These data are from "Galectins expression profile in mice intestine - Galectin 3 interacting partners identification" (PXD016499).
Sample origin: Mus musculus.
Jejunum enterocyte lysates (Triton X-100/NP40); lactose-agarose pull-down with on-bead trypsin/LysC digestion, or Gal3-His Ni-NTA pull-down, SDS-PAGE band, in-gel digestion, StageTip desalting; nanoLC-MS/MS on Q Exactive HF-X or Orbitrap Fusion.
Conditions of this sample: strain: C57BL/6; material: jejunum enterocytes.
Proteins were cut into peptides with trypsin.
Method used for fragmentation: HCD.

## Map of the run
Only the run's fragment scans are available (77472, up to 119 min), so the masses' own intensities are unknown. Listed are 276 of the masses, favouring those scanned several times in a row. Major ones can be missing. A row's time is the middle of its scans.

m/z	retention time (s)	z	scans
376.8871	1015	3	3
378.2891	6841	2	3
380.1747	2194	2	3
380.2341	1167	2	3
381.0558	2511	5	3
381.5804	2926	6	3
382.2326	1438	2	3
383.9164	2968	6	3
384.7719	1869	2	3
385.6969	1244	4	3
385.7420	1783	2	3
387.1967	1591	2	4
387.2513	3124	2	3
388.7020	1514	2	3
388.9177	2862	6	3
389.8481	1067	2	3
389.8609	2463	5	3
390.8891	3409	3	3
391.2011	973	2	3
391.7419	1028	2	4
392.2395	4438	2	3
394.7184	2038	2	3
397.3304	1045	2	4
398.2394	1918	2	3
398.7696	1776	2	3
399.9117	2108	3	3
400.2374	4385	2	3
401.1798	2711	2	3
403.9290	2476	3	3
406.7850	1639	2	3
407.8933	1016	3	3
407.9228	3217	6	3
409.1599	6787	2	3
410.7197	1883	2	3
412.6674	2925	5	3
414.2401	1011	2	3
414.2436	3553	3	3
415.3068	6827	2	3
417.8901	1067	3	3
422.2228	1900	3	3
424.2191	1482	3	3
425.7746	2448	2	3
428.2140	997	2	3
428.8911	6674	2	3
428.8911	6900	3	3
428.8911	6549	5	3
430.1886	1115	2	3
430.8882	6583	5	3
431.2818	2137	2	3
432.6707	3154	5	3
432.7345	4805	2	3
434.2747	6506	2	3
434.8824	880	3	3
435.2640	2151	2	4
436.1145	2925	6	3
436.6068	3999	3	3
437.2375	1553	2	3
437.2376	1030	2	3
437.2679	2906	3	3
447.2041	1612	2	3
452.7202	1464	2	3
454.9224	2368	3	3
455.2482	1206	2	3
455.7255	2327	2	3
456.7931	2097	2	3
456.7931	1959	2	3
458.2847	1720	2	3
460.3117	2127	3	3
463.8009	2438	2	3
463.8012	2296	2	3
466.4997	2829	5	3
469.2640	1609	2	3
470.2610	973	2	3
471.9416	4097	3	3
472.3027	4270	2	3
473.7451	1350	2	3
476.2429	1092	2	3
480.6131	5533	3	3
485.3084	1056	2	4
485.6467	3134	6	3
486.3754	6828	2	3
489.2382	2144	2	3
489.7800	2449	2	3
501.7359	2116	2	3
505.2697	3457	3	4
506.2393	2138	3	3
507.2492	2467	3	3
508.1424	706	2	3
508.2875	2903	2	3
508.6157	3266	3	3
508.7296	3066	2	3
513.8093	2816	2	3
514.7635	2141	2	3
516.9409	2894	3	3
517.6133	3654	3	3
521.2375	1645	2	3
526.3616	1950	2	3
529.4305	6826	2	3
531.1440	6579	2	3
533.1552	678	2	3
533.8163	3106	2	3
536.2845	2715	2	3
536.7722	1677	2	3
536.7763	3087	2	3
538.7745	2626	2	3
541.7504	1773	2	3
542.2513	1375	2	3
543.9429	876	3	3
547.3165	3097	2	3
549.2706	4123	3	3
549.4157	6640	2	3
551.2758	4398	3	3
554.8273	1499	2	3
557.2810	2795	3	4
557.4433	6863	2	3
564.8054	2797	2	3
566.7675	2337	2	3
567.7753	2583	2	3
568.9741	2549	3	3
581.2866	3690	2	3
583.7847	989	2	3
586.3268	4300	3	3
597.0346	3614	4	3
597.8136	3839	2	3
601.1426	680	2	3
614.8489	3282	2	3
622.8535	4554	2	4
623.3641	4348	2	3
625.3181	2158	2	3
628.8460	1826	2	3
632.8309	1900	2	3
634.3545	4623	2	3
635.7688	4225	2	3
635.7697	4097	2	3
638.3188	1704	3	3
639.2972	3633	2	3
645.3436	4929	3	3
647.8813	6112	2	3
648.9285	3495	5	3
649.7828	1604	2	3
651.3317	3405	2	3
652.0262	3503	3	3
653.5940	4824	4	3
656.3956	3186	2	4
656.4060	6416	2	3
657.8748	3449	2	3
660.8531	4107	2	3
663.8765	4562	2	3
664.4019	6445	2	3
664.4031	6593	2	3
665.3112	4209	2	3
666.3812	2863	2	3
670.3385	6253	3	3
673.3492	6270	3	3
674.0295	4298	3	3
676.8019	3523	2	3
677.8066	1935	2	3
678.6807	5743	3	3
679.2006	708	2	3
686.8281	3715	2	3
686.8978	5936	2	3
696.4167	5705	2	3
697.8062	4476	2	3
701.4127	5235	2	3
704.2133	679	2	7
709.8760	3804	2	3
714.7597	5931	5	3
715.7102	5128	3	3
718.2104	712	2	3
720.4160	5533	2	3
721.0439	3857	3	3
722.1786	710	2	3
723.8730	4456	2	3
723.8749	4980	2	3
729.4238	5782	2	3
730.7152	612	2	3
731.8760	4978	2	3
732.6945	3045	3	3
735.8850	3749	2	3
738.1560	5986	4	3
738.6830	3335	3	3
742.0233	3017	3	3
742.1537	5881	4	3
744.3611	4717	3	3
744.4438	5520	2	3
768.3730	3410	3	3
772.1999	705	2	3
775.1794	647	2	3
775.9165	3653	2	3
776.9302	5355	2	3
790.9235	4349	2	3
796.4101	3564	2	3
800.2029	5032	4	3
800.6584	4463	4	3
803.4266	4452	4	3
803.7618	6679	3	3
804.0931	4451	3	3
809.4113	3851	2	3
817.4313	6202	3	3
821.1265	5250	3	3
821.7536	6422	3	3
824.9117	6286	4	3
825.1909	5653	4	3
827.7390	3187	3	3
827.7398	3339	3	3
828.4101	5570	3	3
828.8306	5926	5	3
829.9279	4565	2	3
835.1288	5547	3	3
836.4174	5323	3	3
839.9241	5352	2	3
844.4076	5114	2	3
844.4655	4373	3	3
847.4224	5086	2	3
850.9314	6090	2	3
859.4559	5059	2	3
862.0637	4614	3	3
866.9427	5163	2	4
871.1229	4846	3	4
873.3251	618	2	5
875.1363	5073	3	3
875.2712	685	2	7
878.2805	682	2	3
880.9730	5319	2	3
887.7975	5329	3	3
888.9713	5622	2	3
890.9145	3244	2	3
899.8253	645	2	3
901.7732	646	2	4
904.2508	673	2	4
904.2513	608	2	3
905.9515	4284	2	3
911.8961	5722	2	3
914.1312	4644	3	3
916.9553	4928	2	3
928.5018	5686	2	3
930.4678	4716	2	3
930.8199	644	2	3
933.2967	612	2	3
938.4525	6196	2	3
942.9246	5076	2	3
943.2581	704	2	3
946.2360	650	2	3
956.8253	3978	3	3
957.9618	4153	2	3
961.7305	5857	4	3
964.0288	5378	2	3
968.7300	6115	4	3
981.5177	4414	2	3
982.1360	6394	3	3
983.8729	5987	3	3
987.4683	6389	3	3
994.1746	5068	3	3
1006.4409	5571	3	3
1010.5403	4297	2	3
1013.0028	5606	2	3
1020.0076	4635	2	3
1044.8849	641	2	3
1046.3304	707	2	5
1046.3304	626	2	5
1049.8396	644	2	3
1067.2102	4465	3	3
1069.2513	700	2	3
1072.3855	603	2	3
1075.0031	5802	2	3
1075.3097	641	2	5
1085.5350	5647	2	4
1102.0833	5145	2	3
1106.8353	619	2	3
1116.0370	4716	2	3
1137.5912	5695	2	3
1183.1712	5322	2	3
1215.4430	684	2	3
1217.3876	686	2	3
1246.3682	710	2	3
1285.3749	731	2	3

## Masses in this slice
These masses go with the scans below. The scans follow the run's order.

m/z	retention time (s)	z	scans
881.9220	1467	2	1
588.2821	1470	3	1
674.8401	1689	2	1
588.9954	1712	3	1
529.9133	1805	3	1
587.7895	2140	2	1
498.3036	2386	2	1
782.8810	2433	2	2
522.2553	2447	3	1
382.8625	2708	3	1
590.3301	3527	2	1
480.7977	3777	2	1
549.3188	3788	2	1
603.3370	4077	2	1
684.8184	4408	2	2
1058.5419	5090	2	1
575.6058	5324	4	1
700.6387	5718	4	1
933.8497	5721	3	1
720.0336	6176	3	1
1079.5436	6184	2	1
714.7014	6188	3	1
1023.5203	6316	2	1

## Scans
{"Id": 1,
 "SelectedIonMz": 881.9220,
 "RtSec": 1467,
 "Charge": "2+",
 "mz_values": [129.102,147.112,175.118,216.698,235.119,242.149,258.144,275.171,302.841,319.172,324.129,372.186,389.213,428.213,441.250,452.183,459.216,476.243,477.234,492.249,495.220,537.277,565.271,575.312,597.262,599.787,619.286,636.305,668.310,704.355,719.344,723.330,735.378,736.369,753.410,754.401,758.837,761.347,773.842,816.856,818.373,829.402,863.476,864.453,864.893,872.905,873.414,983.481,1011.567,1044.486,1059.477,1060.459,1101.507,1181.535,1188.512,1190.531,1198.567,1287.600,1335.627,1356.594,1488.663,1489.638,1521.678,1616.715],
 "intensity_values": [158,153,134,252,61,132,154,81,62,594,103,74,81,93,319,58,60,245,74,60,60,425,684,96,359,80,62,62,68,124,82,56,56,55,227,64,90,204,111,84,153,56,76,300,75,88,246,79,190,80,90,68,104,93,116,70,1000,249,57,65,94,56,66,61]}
Peak identities: {"y1 +K": 147.11, "y2 +Q": 275.17, "y3 +N": 389.21, "y4 +S": 476.24, "y5 +V": 575.31, "y6 +E": 704.36, "y9 +PQD": 1044.49, "y10 +G": 1101.51, "y11 +P": 1198.57, "y11^2": 599.79, "y12 +H": 1335.63, "y12^2": 668.31, "y14 +GE": 1521.68, "y14^2": 761.35, "b2 +IQ": 242.15, "b4 +GE": 428.21, "b5 +H": 565.27, "b7 +PG": 719.34, "b10 +PQD": 1059.48, "b11 +E": 1188.51, "b12 +V": 1287.60, "b14 +SN": 1488.66, "b15 +Q": 1616.72, "y1-18": 129.10, "y2-17": 258.14, "y3-17": 372.19, "y4-17": 459.22, "y11-17": 1181.54, "y15-17^2": 816.86, "a5": 537.28, "precursor-18^2": 872.91, "precursor-17^2": 873.41, "internal-HP": 235.12, "internal-GEH": 324.13, "internal-PGPQD": 495.22}
Interpretation: IQGEHPGPQDEVSNQK
Certainty: confident, 99%
Not ruled out: none

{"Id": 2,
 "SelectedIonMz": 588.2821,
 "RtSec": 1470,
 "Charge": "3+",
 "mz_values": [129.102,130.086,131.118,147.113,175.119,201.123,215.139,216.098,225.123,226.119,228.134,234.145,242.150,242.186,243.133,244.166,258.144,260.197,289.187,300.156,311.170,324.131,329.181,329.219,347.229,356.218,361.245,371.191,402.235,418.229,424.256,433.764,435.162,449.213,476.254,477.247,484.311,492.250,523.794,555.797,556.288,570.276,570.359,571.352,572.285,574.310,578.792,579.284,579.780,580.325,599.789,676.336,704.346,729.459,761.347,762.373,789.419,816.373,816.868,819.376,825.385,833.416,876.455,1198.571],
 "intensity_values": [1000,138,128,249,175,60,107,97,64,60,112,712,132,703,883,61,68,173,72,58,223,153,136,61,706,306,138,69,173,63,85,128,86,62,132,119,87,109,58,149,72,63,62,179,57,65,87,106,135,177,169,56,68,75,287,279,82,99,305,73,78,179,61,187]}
Same neutral mass as scan 1, at another charge and at about the same time. Shared peaks include scan 1's b2, y1, y4, y6, y11, y11^2 and y14^2.
Peak identities: {"y1 +K": 147.11, "y4 +SNQ": 476.25, "y6 +EV": 704.35, "y7 +D": 819.38, "y11": 1198.57, "y11^2": 599.79, "y14^2 +GEH": 761.35, "y15^2 +Q": 825.39, "b2 +IQ": 242.15, "y1-18": 129.10, "y1-17": 130.09, "y2-17": 258.14, "y15-18^2": 816.37, "y15-17^2": 816.87, "b2-17": 225.12}
Interpretation: IQGEHPGPQDEVSNQK
Certainty: fairly confident, 90%
Not ruled out: none

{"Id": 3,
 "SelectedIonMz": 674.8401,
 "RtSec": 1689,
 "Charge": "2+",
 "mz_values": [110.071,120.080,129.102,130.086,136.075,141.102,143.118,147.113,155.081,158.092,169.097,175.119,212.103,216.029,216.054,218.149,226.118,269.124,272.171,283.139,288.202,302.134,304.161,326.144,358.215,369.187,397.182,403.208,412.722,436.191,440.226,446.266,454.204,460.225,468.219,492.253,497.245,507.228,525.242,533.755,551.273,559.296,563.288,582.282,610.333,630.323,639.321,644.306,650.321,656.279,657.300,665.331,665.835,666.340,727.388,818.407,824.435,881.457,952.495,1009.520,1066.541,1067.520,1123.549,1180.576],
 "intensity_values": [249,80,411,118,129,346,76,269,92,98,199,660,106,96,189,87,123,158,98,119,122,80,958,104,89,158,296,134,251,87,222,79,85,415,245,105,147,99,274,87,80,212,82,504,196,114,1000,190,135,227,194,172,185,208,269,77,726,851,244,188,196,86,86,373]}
Peak identities: {"y1 +R": 175.12, "y5": 403.21, "y6 +G": 460.23, "y7 +V": 559.30, "y8 +A": 630.32, "y9 +P": 727.39, "y10 +P": 824.44, "y10^2": 412.72, "y11 +G": 881.46, "y12 +A": 952.50, "y13 +G": 1009.52, "y14 +G": 1066.54, "y15 +G": 1123.55, "y16 +G": 1180.58, "y17^2 +P": 639.32, "b2 +AP": 169.10, "b3 +G": 226.12, "b4 +G": 283.14, "b6 +GG": 397.18, "b7 +A": 468.22, "b8 +G": 525.24, "y1-17": 158.09, "y16-17^2": 582.28, "b8-18": 507.23, "a2": 141.10, "a6": 369.19, "a7": 440.23, "a8": 497.25, "precursor-18^2": 665.84, "internal-PG": 155.08, "internal-PGG": 212.10, "internal-PGGG": 269.12, "internal-PGGGG": 326.14, "precursor-18^2 13C": 666.34}
Interpretation: APGGGGAGPPAVGGGGGR
Certainty: confident, 99%
Not ruled out: none

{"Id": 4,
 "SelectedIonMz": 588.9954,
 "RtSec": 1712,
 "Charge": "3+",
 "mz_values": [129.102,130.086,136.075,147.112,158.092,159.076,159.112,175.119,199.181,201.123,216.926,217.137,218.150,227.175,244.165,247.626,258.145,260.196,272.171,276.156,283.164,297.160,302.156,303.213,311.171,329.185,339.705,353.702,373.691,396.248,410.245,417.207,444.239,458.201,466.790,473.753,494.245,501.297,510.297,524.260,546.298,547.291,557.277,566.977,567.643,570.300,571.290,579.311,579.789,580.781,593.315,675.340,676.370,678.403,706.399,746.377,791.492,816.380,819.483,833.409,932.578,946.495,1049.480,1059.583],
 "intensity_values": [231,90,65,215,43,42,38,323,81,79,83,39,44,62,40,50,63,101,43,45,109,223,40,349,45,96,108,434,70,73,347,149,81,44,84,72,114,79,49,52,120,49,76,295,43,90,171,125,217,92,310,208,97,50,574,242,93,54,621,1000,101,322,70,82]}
Peak identities: {"y1 +R": 175.12, "y2 +K": 303.21, "y4 +QD": 546.30, "y5 +E": 675.34, "y6 +A": 746.38, "y6^2": 373.69, "y7 +S": 833.41, "y7^2": 417.21, "y8 +I": 946.50, "y8^2": 473.75, "y9 +L": 1059.58, "b4": 494.25, "b4^2": 247.63, "b5 +V": 593.32, "b5^2": 297.16, "b6 +L": 706.40, "b6^2": 353.70, "b7 +L": 819.48, "b7^2": 410.25, "b8^2 +I": 466.79, "b9^2 +S": 510.30, "y1-17": 158.09, "y7-17": 816.38, "b9-18^2": 501.30, "a6": 678.40, "a7": 791.49, "internal-SA": 159.08, "internal-LL-28": 199.18, "internal-IS": 201.12, "internal-LL": 227.18}
Interpretation: ARHEVLLISAEQDKR
Certainty: confident, 99%
Not ruled out: none

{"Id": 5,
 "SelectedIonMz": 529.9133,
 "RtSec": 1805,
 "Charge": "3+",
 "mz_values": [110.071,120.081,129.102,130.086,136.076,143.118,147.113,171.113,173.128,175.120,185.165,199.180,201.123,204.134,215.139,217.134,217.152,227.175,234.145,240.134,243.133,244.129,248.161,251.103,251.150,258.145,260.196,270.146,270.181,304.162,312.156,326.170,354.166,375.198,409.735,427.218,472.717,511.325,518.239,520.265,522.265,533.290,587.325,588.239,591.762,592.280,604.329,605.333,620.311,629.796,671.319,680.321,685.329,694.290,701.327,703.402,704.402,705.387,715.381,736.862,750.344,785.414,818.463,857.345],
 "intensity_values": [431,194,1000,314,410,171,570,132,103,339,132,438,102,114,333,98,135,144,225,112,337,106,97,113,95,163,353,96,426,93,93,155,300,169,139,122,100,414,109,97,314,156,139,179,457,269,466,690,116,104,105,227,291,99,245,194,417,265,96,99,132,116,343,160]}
Peak identities: {"y1 +K": 147.11, "y6": 750.34, "b4": 588.24, "b5 +L": 701.33, "b9^2": 591.76, "y1-18": 129.10, "y1-17": 130.09, "y2-17": 258.15, "b8-18^2": 518.24, "imm(H)": 110.07}
Interpretation: (+26.02)-RM(+15.99)EELHSQEMQK
Certainty: leaning, 65%
Not ruled out: none

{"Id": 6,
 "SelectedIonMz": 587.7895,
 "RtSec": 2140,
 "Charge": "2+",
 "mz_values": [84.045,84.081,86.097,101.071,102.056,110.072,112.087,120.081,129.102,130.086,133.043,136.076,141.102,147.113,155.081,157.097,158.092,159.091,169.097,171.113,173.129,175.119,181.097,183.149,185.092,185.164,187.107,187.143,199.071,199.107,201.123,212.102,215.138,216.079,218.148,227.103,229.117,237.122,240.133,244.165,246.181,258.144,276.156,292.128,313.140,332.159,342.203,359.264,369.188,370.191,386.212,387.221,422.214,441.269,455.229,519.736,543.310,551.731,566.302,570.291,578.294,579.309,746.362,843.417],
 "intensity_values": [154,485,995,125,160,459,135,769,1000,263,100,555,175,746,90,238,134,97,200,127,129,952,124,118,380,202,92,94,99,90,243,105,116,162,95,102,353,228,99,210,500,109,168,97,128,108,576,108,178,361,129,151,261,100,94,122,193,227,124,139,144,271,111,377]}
Peak identities: {"y1 +K": 147.11, "y7": 746.36, "y8 +P": 843.42, "y8^2": 422.21, "b2 +SP": 185.09, "b3 +F": 332.16, "y1-18": 129.10, "y1-17": 130.09, "a2": 157.10, "imm(E-18)": 84.05, "imm(K-17)": 84.08, "imm(Q)": 101.07, "imm(E)": 102.06, "imm(F)": 120.08}
Interpretation: SPFPGSPEQTK
Certainty: fairly confident, 90%
Not ruled out: none

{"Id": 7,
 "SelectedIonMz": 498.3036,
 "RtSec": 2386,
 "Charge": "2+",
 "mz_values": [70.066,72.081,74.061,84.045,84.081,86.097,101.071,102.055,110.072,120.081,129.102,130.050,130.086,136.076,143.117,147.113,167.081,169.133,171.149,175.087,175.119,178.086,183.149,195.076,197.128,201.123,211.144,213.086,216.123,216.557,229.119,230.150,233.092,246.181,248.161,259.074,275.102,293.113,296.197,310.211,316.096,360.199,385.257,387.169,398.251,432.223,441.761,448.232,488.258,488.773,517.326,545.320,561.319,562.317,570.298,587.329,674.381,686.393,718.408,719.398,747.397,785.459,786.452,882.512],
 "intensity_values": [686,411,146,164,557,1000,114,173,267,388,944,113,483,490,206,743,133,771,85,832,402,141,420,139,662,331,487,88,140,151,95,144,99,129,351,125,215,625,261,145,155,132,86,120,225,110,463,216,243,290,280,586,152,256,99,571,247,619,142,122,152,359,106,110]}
Peak identities: {"y1 +R": 175.12, "y3 +NA": 360.20, "y4 +Q": 488.26, "y5 +V": 587.33, "y6 +V": 686.39, "y7 +V": 785.46, "y8 +P": 882.51, "y8^2": 441.76, "b2 +LP": 211.14, "b3 +V": 310.21, "y5-17": 570.30, "a2": 183.15, "internal-PVV": 296.20, "imm(P)": 70.07, "imm(V)": 72.08, "imm(Q-17)": 84.05, "imm(L/I)": 86.10, "imm(Q)": 101.07}
Interpretation: LPVVVQNAR
Certainty: confident, 99%
Not ruled out: none

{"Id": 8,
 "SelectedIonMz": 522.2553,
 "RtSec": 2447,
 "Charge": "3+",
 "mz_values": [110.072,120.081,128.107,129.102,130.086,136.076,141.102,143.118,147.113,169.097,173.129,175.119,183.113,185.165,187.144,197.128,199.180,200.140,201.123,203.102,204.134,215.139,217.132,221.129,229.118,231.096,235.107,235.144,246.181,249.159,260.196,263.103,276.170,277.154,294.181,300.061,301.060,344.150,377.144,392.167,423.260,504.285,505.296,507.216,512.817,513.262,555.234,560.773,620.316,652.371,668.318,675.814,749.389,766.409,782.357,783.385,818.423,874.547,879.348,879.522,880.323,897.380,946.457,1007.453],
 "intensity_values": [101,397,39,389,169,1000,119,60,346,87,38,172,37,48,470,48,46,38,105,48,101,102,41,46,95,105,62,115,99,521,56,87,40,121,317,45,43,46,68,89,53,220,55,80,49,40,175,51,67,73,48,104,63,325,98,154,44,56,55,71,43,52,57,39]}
Peak identities: {"y1 +K": 147.11, "y2 +G": 204.13, "y8": 879.35, "y9 +K": 1007.45, "y10^2 +L": 560.77, "y12^2 +TE": 675.81, "b2 +TL": 215.14, "y1-18": 129.10, "y1-17": 130.09, "b2-18": 197.13, "a2": 187.14}
Interpretation: TLTELKDDMNAEGK
Certainty: fairly confident, 90%
Not ruled out: none

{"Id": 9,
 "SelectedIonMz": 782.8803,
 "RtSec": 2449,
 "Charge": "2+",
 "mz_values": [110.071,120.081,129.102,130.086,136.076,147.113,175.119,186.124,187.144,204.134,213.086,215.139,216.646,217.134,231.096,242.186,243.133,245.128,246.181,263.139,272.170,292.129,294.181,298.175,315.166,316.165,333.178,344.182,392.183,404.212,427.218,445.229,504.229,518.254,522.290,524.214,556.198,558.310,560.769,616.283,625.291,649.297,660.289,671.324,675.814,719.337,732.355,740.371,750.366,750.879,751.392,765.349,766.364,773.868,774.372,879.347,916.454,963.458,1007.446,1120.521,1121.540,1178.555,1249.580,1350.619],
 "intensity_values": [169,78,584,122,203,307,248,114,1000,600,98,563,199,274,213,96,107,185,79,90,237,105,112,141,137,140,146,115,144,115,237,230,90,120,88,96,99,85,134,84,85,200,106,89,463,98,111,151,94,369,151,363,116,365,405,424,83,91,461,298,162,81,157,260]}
Same neutral mass as scan 8, in a different charge state and at about the same time. Shared peaks include scan 8's b2, y1, y2, y8, y9, y10^2 and y12^2.
Peak identities: {"y1 +K": 147.11, "y2 +G": 204.13, "y3 +E": 333.18, "y4 +A": 404.21, "y5 +N": 518.25, "y6 +M": 649.30, "y8 +DD": 879.35, "y9 +K": 1007.45, "y9^2": 504.23, "y10 +L": 1120.52, "y10^2": 560.77, "y11 +E": 1249.58, "y11^2": 625.29, "y12 +T": 1350.62, "y12^2": 675.81, "y13^2 +L": 732.36, "b2 +TL": 215.14, "b4 +TE": 445.23, "b5 +L": 558.31, "b8 +KDD": 916.45, "y1-18": 129.10, "y1-17": 130.09, "y2-18": 186.12, "y3-18": 315.17, "y11-18^2": 616.28, "b3-18": 298.18, "b4-18": 427.22, "a2": 187.14, "precursor-18^2": 773.87, "precursor-17^2": 774.37, "internal-TE-18": 213.09, "internal-TE": 231.10, "internal-LK": 242.19, "internal-EL": 243.13, "internal-LTE": 344.18}
Interpretation: TLTELKDDMNAEGK
Certainty: confident, 99%
Not ruled out: none

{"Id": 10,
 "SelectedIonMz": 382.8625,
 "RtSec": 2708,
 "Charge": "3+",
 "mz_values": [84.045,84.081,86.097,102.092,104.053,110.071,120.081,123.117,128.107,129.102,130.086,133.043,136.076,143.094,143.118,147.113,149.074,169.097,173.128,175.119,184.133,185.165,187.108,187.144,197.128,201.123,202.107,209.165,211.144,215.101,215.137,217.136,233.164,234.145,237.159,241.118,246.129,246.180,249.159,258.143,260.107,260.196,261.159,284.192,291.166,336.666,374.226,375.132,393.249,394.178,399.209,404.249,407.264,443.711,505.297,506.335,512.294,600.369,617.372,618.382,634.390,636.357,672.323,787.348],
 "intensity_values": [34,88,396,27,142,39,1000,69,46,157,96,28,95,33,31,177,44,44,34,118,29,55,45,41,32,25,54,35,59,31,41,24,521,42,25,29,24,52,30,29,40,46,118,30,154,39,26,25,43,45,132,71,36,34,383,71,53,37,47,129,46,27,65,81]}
Peak identities: {"y1 +R": 175.12, "y3 +SH": 399.21, "y4 +I": 512.29, "y5 +C(+57.02)": 672.32, "y5^2": 336.67, "y6 +D": 787.35, "y6^2": 394.18, "y7^2 +V": 443.71, "b2 +FI": 261.16, "a2": 233.16, "internal-IS-28": 173.13, "internal-VD-28": 187.11, "internal-IS": 201.12, "internal-VD": 215.10, "internal-VDC(+57.02)": 375.13, "imm(L/I)": 86.10, "imm(H)": 110.07, "imm(F)": 120.08, "imm(C(cam))": 133.04}
Interpretation: FIVDC(+57.02)ISHR
Certainty: confident, 99%
Not ruled out: none
Probable second peptide in the scan: FLTLGSK [z=2] - y1 147.11, y2 234.15, y3 291.17, y4 404.25, y5 505.30, y6 618.38

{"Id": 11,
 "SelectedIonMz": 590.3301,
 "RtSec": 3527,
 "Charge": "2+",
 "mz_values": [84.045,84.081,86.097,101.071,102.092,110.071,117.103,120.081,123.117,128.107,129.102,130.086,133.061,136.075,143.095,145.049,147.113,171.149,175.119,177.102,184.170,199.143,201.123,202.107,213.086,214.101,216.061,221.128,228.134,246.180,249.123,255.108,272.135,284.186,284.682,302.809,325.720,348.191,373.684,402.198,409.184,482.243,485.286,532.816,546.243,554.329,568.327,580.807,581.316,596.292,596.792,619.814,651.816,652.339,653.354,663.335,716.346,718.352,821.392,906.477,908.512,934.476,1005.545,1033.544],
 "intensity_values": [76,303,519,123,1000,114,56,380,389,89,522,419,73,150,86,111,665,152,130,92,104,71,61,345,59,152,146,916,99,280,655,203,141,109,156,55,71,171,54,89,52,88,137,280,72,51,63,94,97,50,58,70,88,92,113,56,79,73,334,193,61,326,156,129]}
Peak identities: {"y1 +K": 147.11, "y2 +V": 246.18, "y9^2": 532.82, "b2 +DR": 272.14, "b7": 821.39, "b8 +L": 934.48, "b9 +V": 1033.54, "y1-18": 129.10, "y1-17": 130.09, "b2-17": 255.11, "b6-18^2": 373.68, "b7-18^2": 402.20, "a8": 906.48, "a9": 1005.55, "imm(K-17)": 84.08, "imm(L/I)": 86.10, "imm(F)": 120.08}
Interpretation: DRPFFTGLVK
Certainty: confident, 99%
Not ruled out: none

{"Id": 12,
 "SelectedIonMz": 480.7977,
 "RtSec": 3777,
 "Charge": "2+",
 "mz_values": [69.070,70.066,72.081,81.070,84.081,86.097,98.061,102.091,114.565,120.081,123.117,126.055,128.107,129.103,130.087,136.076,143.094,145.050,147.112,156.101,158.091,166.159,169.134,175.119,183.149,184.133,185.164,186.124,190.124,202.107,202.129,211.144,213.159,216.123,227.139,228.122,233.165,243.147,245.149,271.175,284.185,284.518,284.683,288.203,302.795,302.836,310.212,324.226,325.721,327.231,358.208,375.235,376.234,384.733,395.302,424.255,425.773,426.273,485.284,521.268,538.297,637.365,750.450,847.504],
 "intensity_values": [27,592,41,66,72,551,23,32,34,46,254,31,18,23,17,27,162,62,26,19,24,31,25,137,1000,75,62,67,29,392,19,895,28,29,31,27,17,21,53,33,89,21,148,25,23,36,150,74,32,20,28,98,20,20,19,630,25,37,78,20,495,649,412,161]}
Peak identities: {"y1 +R": 175.12, "y2 +L": 288.20, "y3 +S": 375.24, "y4 +Y": 538.30, "y5 +V": 637.37, "y6 +L": 750.45, "y7 +P": 847.50, "y7^2": 424.26, "b2 +IP": 211.14, "b3 +L": 324.23, "y1-17": 158.09, "y2-17": 271.18, "y3-17": 358.21, "y4-17": 521.27, "a2": 183.15, "internal-LV-28": 185.16, "internal-LV": 213.16, "internal-PLV": 310.21, "imm(P)": 70.07, "imm(V)": 72.08, "imm(L/I)": 86.10, "imm(Y)": 136.08}
Interpretation: IPLVYSLR
Certainty: confident, 99%
Not ruled out: none

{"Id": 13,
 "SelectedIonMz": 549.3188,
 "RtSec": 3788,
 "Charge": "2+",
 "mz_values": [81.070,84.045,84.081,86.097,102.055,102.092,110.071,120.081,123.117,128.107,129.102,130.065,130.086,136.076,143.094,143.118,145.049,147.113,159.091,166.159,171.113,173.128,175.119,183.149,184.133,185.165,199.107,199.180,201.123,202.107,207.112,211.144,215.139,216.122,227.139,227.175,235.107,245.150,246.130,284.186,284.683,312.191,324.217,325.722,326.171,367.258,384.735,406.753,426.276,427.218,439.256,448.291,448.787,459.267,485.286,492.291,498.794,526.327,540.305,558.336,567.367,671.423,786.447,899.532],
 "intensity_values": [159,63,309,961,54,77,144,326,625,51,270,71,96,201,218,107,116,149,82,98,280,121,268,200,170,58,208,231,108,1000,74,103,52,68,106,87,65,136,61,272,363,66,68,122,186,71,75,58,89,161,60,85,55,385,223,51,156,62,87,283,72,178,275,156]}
Peak identities: {"y1 +R": 175.12, "y5": 459.27, "y6 +V": 558.34, "y7 +L": 671.42, "y8 +D": 786.45, "y9 +L": 899.53, "y10^2 +P": 498.79, "b2 +TP": 199.11, "b3 +L": 312.19, "b4 +D": 427.22, "b5 +L": 540.31, "a2": 171.11, "internal-PLD": 326.17, "internal-PLDL": 439.26, "imm(L/I)": 86.10}
Interpretation: TPLDLVGGAVR
Certainty: confident, 99%
Not ruled out: none

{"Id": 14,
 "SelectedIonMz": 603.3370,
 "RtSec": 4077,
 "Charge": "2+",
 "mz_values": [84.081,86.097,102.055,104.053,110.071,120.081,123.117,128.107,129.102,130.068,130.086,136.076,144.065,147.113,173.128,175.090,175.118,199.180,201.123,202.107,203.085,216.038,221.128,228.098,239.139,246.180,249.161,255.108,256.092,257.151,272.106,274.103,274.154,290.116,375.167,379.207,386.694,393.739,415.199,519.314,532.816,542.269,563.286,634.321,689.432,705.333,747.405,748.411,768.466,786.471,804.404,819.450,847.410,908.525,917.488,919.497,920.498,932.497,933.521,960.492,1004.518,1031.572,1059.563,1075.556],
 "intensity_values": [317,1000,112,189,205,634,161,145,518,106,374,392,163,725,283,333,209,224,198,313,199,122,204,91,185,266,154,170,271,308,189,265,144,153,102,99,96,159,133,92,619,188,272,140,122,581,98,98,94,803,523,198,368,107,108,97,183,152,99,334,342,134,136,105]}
Compared with scan 11, the neutral mass is about 26.01 Da heavier. The peaks in common include that scan's y1, y2 and y9^2. Moved by the same mass: scan 11's b7 to 847.41, b8 to 960.49, b9 to 1059.56.
Peak identities: {"y1 +K": 147.11, "y2 +V": 246.18, "y8": 908.53, "y9^2 +R": 532.82, "b4": 542.27, "b7 +FTG": 847.41, "b8 +L": 960.49, "b9 +V": 1059.56, "y1-18": 129.10, "y1-17": 130.09, "b6-18^2": 386.69, "b7-18^2": 415.20, "a8": 932.50, "a9": 1031.57, "imm(K-17)": 84.08, "imm(L/I)": 86.10, "imm(F)": 120.08}
Interpretation: (+26.02)-DRPFFTGLVK
Certainty: leaning, 75%
Not ruled out: none

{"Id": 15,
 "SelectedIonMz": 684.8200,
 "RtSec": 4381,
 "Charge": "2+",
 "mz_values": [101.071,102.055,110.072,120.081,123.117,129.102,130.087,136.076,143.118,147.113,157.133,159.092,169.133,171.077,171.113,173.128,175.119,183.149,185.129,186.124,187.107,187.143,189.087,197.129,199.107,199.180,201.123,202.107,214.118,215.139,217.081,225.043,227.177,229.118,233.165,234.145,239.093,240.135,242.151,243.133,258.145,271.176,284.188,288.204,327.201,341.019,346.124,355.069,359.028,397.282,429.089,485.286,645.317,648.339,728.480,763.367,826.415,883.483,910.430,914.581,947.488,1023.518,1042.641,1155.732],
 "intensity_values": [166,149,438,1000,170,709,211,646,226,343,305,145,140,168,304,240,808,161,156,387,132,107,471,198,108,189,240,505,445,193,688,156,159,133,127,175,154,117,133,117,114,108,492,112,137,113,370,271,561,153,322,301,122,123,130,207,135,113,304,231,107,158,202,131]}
Peak identities: {"y1 +K": 147.11, "y2 +S": 234.15, "y5 +EWV": 648.34, "y6 +D": 763.37, "y7 +F": 910.43, "y8 +L": 1023.52, "b2 +SE": 217.08, "b3 +E": 346.12, "y1-18": 129.10, "y1-17": 130.09, "a2": 189.09, "imm(E)": 102.06, "imm(F)": 120.08, "imm(W)": 159.09}
Interpretation: SEELFDEWVSK
Certainty: confident, 99%
Not ruled out: none
Probable second peptide in the scan: NVIQSVLQAIRK [z=2] - b2 214.12, b3 327.20, y6 728.48, y8 914.58, y9 1042.64

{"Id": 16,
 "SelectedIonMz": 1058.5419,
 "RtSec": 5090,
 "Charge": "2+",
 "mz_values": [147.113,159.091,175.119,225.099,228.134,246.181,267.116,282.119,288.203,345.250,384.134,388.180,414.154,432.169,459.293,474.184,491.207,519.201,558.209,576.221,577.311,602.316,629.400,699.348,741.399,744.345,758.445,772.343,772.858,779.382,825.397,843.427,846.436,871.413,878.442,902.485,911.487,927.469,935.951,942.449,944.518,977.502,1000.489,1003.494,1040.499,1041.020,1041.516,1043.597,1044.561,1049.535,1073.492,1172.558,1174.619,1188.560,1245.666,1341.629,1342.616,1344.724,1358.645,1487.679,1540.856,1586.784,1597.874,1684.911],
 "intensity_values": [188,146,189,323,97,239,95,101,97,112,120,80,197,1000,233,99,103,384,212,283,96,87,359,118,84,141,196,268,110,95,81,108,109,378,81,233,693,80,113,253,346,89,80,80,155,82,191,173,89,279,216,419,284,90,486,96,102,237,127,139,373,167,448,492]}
Peak identities: {"y1 +K": 147.11, "y2 +V": 246.18, "y3 +V": 345.25, "y4 +N": 459.29, "y6 +GL": 629.40, "y7 +E": 758.45, "y8 +W": 944.52, "y9 +V": 1043.60, "y10 +M": 1174.62, "y11 +A": 1245.67, "y12 +V": 1344.72, "y14 +PV": 1540.86, "y15 +G": 1597.87, "y16 +S": 1684.91, "y17^2 +H": 911.49, "b3 +YMH": 432.17, "b4 +S": 519.20, "b5 +G": 576.22, "b7 +PV": 772.34, "b8 +V": 871.41, "b9 +A": 942.45, "b10 +M": 1073.49, "b11 +V": 1172.56, "b12 +W": 1358.65, "b13 +E": 1487.68, "b13^2": 744.35, "b14^2 +G": 772.86, "b17^2 +LNV": 935.95, "y17-18^2": 902.49, "b5-18": 558.21, "a2": 267.12, "a4": 491.21, "precursor-18^2": 1049.54, "internal-HS": 225.10, "internal-LN": 228.13, "internal-HSG": 282.12, "imm(W)": 159.09}
Interpretation: YMHSGPVVAMVWEGLNVVK
Certainty: confident, 99%
Not ruled out: none

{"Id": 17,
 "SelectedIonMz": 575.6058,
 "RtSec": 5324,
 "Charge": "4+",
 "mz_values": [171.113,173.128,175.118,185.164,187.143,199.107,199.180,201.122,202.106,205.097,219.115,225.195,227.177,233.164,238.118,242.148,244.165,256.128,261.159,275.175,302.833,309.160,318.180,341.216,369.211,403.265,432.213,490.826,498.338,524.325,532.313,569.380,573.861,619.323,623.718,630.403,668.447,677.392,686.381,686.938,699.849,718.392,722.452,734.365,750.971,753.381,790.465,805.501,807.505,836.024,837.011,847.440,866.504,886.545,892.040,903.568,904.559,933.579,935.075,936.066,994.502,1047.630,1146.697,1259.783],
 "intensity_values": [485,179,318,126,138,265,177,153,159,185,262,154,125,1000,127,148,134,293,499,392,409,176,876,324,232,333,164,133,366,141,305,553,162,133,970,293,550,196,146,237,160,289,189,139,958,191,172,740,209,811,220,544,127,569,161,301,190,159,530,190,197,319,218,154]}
Peak identities: {"y1 +R": 175.12, "y4 +PLL": 498.34, "y5 +A": 569.38, "y6 +V": 668.45, "y7 +H": 805.50, "y9 +NK": 1047.63, "y9^2": 524.33, "y10 +V": 1146.70, "y10^2": 573.86, "y11 +L": 1259.78, "y11^2": 630.40, "y12^2 +L": 686.94, "y13^2 +A": 722.45, "y14^2 +G": 750.97, "y15^2 +L": 807.51, "y16^2 +G": 836.02, "y17^2 +T": 886.55, "y18^2 +P": 935.08, "y18^3": 623.72, "b2 +IF": 261.16, "b3 +G": 318.18, "b7": 686.38, "a2": 233.16, "internal-GL": 171.11, "internal-PT": 199.11, "internal-LL-28": 199.18, "internal-FG": 205.10, "internal-LL": 227.18, "internal-PTG-18": 238.12, "internal-LGA": 242.15, "internal-PTG": 256.13, "internal-GLPT": 369.21}
Interpretation: IFGLPTGLGALLVNKHVAPLLR
Certainty: confident, 99%
Not ruled out: none

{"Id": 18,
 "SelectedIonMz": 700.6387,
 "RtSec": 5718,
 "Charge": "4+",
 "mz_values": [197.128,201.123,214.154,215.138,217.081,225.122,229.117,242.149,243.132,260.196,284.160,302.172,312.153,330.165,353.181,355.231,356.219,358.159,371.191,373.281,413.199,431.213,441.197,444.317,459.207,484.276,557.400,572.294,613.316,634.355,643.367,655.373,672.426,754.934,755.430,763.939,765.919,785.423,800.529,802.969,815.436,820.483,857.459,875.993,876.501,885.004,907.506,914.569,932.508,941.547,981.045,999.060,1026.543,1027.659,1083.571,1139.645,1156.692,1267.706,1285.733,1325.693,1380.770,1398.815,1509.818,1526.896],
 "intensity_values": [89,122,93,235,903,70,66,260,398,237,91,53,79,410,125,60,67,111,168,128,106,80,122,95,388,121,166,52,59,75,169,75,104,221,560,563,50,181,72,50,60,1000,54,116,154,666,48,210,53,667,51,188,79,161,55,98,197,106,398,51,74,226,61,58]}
Peak identities: {"y8": 785.42, "y9 +F": 932.51, "y14^2": 765.92, "y15^2 +V": 815.44, "y17^2 +AL": 907.51, "y18^2 +F": 981.05, "b14-18": 1526.90, "b14-18^2": 763.94, "b18-18^2": 999.06}
Interpretation: VIQQLEGAFALVFKSVHFPGQAVGTR
Certainty: tentative, 60%
Not ruled out: none
Probable second peptide in the scan: TDLEIQIEELNKDLALLK [z=3] - b2 217.08, y2 260.20, b3 330.17, y3 373.28, y4 444.32, b4 459.21, y5 557.40, b5 572.29, y6 672.43, y7 800.53, y8 914.57, y9 1027.66, y10 1156.69, y11 1285.73, y12 1398.82

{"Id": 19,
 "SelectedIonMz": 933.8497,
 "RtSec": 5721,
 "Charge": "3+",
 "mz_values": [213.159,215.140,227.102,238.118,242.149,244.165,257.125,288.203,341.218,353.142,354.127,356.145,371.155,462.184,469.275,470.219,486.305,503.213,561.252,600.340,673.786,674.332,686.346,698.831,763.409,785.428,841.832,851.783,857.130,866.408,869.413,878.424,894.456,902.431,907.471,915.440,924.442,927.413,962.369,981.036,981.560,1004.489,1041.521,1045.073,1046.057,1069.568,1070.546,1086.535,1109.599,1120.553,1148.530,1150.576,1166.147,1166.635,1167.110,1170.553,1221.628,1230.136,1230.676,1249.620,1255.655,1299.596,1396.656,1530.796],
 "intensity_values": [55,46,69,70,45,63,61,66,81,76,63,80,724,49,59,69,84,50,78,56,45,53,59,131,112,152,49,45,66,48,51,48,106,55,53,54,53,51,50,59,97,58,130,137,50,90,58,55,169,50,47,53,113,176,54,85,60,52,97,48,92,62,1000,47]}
Peak identities: {"y8": 785.43, "y10 +HF": 1069.57, "y12 +SV": 1255.66, "y14 +FK": 1530.80, "y18^2": 981.04, "y20^2 +GA": 1045.07, "y21^2 +E": 1109.60, "y22^2 +L": 1166.15, "b2 +VI": 213.16, "b3 +Q": 341.22, "b4 +Q": 469.28, "y23-17^2": 1221.63}
Interpretation: VIQQLEGAFALVFKSVHFPGQAVGTR
Certainty: fairly confident, 90%
Not ruled out: none

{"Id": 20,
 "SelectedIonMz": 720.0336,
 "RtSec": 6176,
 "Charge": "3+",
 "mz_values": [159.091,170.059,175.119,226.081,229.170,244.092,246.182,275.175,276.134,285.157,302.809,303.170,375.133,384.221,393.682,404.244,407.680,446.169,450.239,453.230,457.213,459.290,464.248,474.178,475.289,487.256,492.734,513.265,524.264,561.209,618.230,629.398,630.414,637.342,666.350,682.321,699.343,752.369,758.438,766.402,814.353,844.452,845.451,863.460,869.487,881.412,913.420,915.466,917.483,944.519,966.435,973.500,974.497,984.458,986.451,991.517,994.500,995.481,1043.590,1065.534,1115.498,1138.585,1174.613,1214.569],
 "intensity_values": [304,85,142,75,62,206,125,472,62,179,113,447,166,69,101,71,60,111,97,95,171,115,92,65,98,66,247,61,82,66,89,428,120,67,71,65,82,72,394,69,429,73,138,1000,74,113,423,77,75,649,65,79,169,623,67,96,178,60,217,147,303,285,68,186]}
Peak identities: {"y2 +VK": 246.18, "y4 +NV": 459.29, "y6 +GL": 629.40, "y7 +E": 758.44, "y8 +W": 944.52, "y9 +V": 1043.59, "y10 +M": 1174.61, "b3 +(+42.01)-YMH": 474.18, "b4 +S": 561.21, "b5 +G": 618.23, "b7 +PV": 814.35, "b7^2": 407.68, "b8 +V": 913.42, "b8^2": 457.21, "b9 +A": 984.46, "b9^2": 492.73, "b10 +M": 1115.50, "b11 +V": 1214.57, "y8-17^2": 464.25, "b9-18": 966.44, "internal-GLN": 285.16, "internal-GLNV": 384.22, "imm(W)": 159.09}
Interpretation: (+42.01)-YMHSGPVVAMVWEGLNVVK
Certainty: tentative, 45%
Not ruled out: none

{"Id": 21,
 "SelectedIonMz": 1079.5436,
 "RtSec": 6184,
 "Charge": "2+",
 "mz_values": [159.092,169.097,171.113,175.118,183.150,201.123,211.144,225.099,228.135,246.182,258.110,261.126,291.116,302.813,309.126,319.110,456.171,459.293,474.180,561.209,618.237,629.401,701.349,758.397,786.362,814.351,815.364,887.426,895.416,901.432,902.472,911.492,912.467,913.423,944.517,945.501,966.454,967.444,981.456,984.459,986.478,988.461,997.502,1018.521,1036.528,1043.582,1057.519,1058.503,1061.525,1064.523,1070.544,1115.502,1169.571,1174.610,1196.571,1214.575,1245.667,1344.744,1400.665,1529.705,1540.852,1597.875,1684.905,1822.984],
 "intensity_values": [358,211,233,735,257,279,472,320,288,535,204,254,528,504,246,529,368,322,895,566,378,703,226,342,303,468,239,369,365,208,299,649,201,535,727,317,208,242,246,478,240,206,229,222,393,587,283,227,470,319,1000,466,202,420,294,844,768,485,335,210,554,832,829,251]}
Compared with scan 16, the neutral mass is about 42.00 Da heavier. Shared peaks include that scan's y9, y10, y11, y12, y14, y15, y16 and y17^2. Shifted by that mass: that scan's b3 to 474.18, b4 to 561.21, b5 to 618.24, b7 to 814.35, b8 to 913.42.
Peak identities: {"y2 +VK": 246.18, "y4 +NV": 459.29, "y6 +GL": 629.40, "y8 +WE": 944.52, "y9 +V": 1043.58, "y10 +M": 1174.61, "y11 +A": 1245.67, "y12 +V": 1344.74, "y14 +PV": 1540.85, "y15 +G": 1597.88, "y16 +S": 1684.91, "y17^2 +H": 911.49, "b3 +(+26.02)-YM(+15.99)H": 474.18, "b4 +S": 561.21, "b5 +G": 618.24, "b7 +PV": 814.35, "b8 +V": 913.42, "b9 +A": 984.46, "b10 +M": 1115.50, "b11 +V": 1214.58, "b12 +W": 1400.67, "b13 +E": 1529.71, "y17-18^2": 902.47, "b2-18": 319.11, "b3-18": 456.17, "b8-18": 895.42, "b9-18": 966.45, "b11-18": 1196.57, "b18-18^2": 997.50, "a2": 309.13, "a7": 786.36, "precursor-18^2": 1070.54, "internal-VA": 171.11, "internal-HS": 225.10, "internal-LN": 228.14, "imm(W)": 159.09}
Interpretation: (+26.02)-YM(+15.99)HSGPVVAMVWEGLNVVK
Certainty: leaning, 80%
Not ruled out: (+26.02)-YMH(+15.99)SGPVVAMVWEGLNVVK, doubtful, 5%
The doubt is over which residue is modified.

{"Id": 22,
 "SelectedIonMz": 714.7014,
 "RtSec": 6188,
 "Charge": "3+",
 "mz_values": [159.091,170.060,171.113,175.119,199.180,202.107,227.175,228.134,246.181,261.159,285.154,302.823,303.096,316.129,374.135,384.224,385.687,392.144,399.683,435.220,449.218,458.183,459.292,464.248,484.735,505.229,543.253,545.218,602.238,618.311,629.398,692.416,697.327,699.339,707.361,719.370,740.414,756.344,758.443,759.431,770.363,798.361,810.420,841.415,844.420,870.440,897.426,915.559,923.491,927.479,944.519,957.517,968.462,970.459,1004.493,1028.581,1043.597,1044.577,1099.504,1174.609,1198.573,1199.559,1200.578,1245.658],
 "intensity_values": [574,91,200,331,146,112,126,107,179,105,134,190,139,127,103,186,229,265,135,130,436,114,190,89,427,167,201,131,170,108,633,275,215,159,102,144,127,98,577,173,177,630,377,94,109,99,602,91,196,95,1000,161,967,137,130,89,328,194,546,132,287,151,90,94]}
Against scan 16, this peptide measures about 26.01 Da heavier. The peaks in common include scan 16's y2, y4, y6, y7, y8, y9 and y11. Moved by the same mass: scan 16's b3 to 458.18, b4 to 545.22, b5 to 602.24, b7 to 798.36, b8 to 897.43.
Peak identities: {"y2 +VK": 246.18, "y4 +NV": 459.29, "y6 +GL": 629.40, "y7 +E": 758.44, "y8 +W": 944.52, "y9 +V": 1043.60, "y11 +AM": 1245.66, "b3 +(+26.02)-YMH": 458.18, "b4 +S": 545.22, "b5 +G": 602.24, "b7 +PV": 798.36, "b7^2": 399.68, "b8 +V": 897.43, "b8^2": 449.22, "b9 +A": 968.46, "b9^2": 484.74, "b10 +M": 1099.50, "b11 +V": 1198.57, "y8-17^2": 464.25, "a7": 770.36, "internal-VA": 171.11, "internal-LN": 228.13, "internal-GLN": 285.15, "internal-WE": 316.13, "internal-GLNV": 384.22, "imm(W)": 159.09}
Interpretation: (+26.02)-YMHSGPVVAMVWEGLNVVK
Certainty: tentative, 50%
Not ruled out: none

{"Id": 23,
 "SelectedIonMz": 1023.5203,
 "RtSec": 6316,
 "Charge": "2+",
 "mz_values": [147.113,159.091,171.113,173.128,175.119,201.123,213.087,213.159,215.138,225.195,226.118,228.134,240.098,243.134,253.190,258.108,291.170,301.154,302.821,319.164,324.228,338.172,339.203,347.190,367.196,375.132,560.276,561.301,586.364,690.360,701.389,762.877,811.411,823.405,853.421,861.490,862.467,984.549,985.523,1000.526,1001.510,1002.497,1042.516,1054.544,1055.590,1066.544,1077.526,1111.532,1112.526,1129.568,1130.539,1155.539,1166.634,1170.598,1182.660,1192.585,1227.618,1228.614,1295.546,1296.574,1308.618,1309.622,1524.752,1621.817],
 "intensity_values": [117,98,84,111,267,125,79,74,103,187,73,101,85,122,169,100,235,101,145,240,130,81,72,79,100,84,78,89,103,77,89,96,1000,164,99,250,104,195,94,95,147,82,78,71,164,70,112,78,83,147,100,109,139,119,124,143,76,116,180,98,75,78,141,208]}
Peak identities: none made
Interpretation: no peptide assigned

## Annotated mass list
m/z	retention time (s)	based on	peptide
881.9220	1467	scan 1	IQGEHPGPQDEVSNQK
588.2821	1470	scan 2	IQGEHPGPQDEVSNQK
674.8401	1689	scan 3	APGGGGAGPPAVGGGGGR
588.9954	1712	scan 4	ARHEVLLISAEQDKR
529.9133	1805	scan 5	(+26.02)-RM(+15.99)EELHSQEMQK (uncertain)
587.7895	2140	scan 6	SPFPGSPEQTK
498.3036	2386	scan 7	LPVVVQNAR
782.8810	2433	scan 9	TLTELKDDMNAEGK
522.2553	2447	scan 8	TLTELKDDMNAEGK
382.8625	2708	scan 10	FIVDC(+57.02)ISHR
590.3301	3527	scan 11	DRPFFTGLVK
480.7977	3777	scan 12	IPLVYSLR
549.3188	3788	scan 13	TPLDLVGGAVR
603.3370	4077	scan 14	(+26.02)-DRPFFTGLVK (uncertain)
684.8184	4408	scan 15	SEELFDEWVSK
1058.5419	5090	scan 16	YMHSGPVVAMVWEGLNVVK
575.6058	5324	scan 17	IFGLPTGLGALLVNKHVAPLLR
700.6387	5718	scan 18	VIQQLEGAFALVFKSVHFPGQAVGTR (uncertain)
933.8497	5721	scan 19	VIQQLEGAFALVFKSVHFPGQAVGTR
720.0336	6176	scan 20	(+42.01)-YMHSGPVVAMVWEGLNVVK (only a guess)
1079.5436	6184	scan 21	(+26.02)-YM(+15.99)HSGPVVAMVWEGLNVVK (site uncertain)
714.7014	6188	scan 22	(+26.02)-YMHSGPVVAMVWEGLNVVK (uncertain)
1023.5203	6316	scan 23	unknown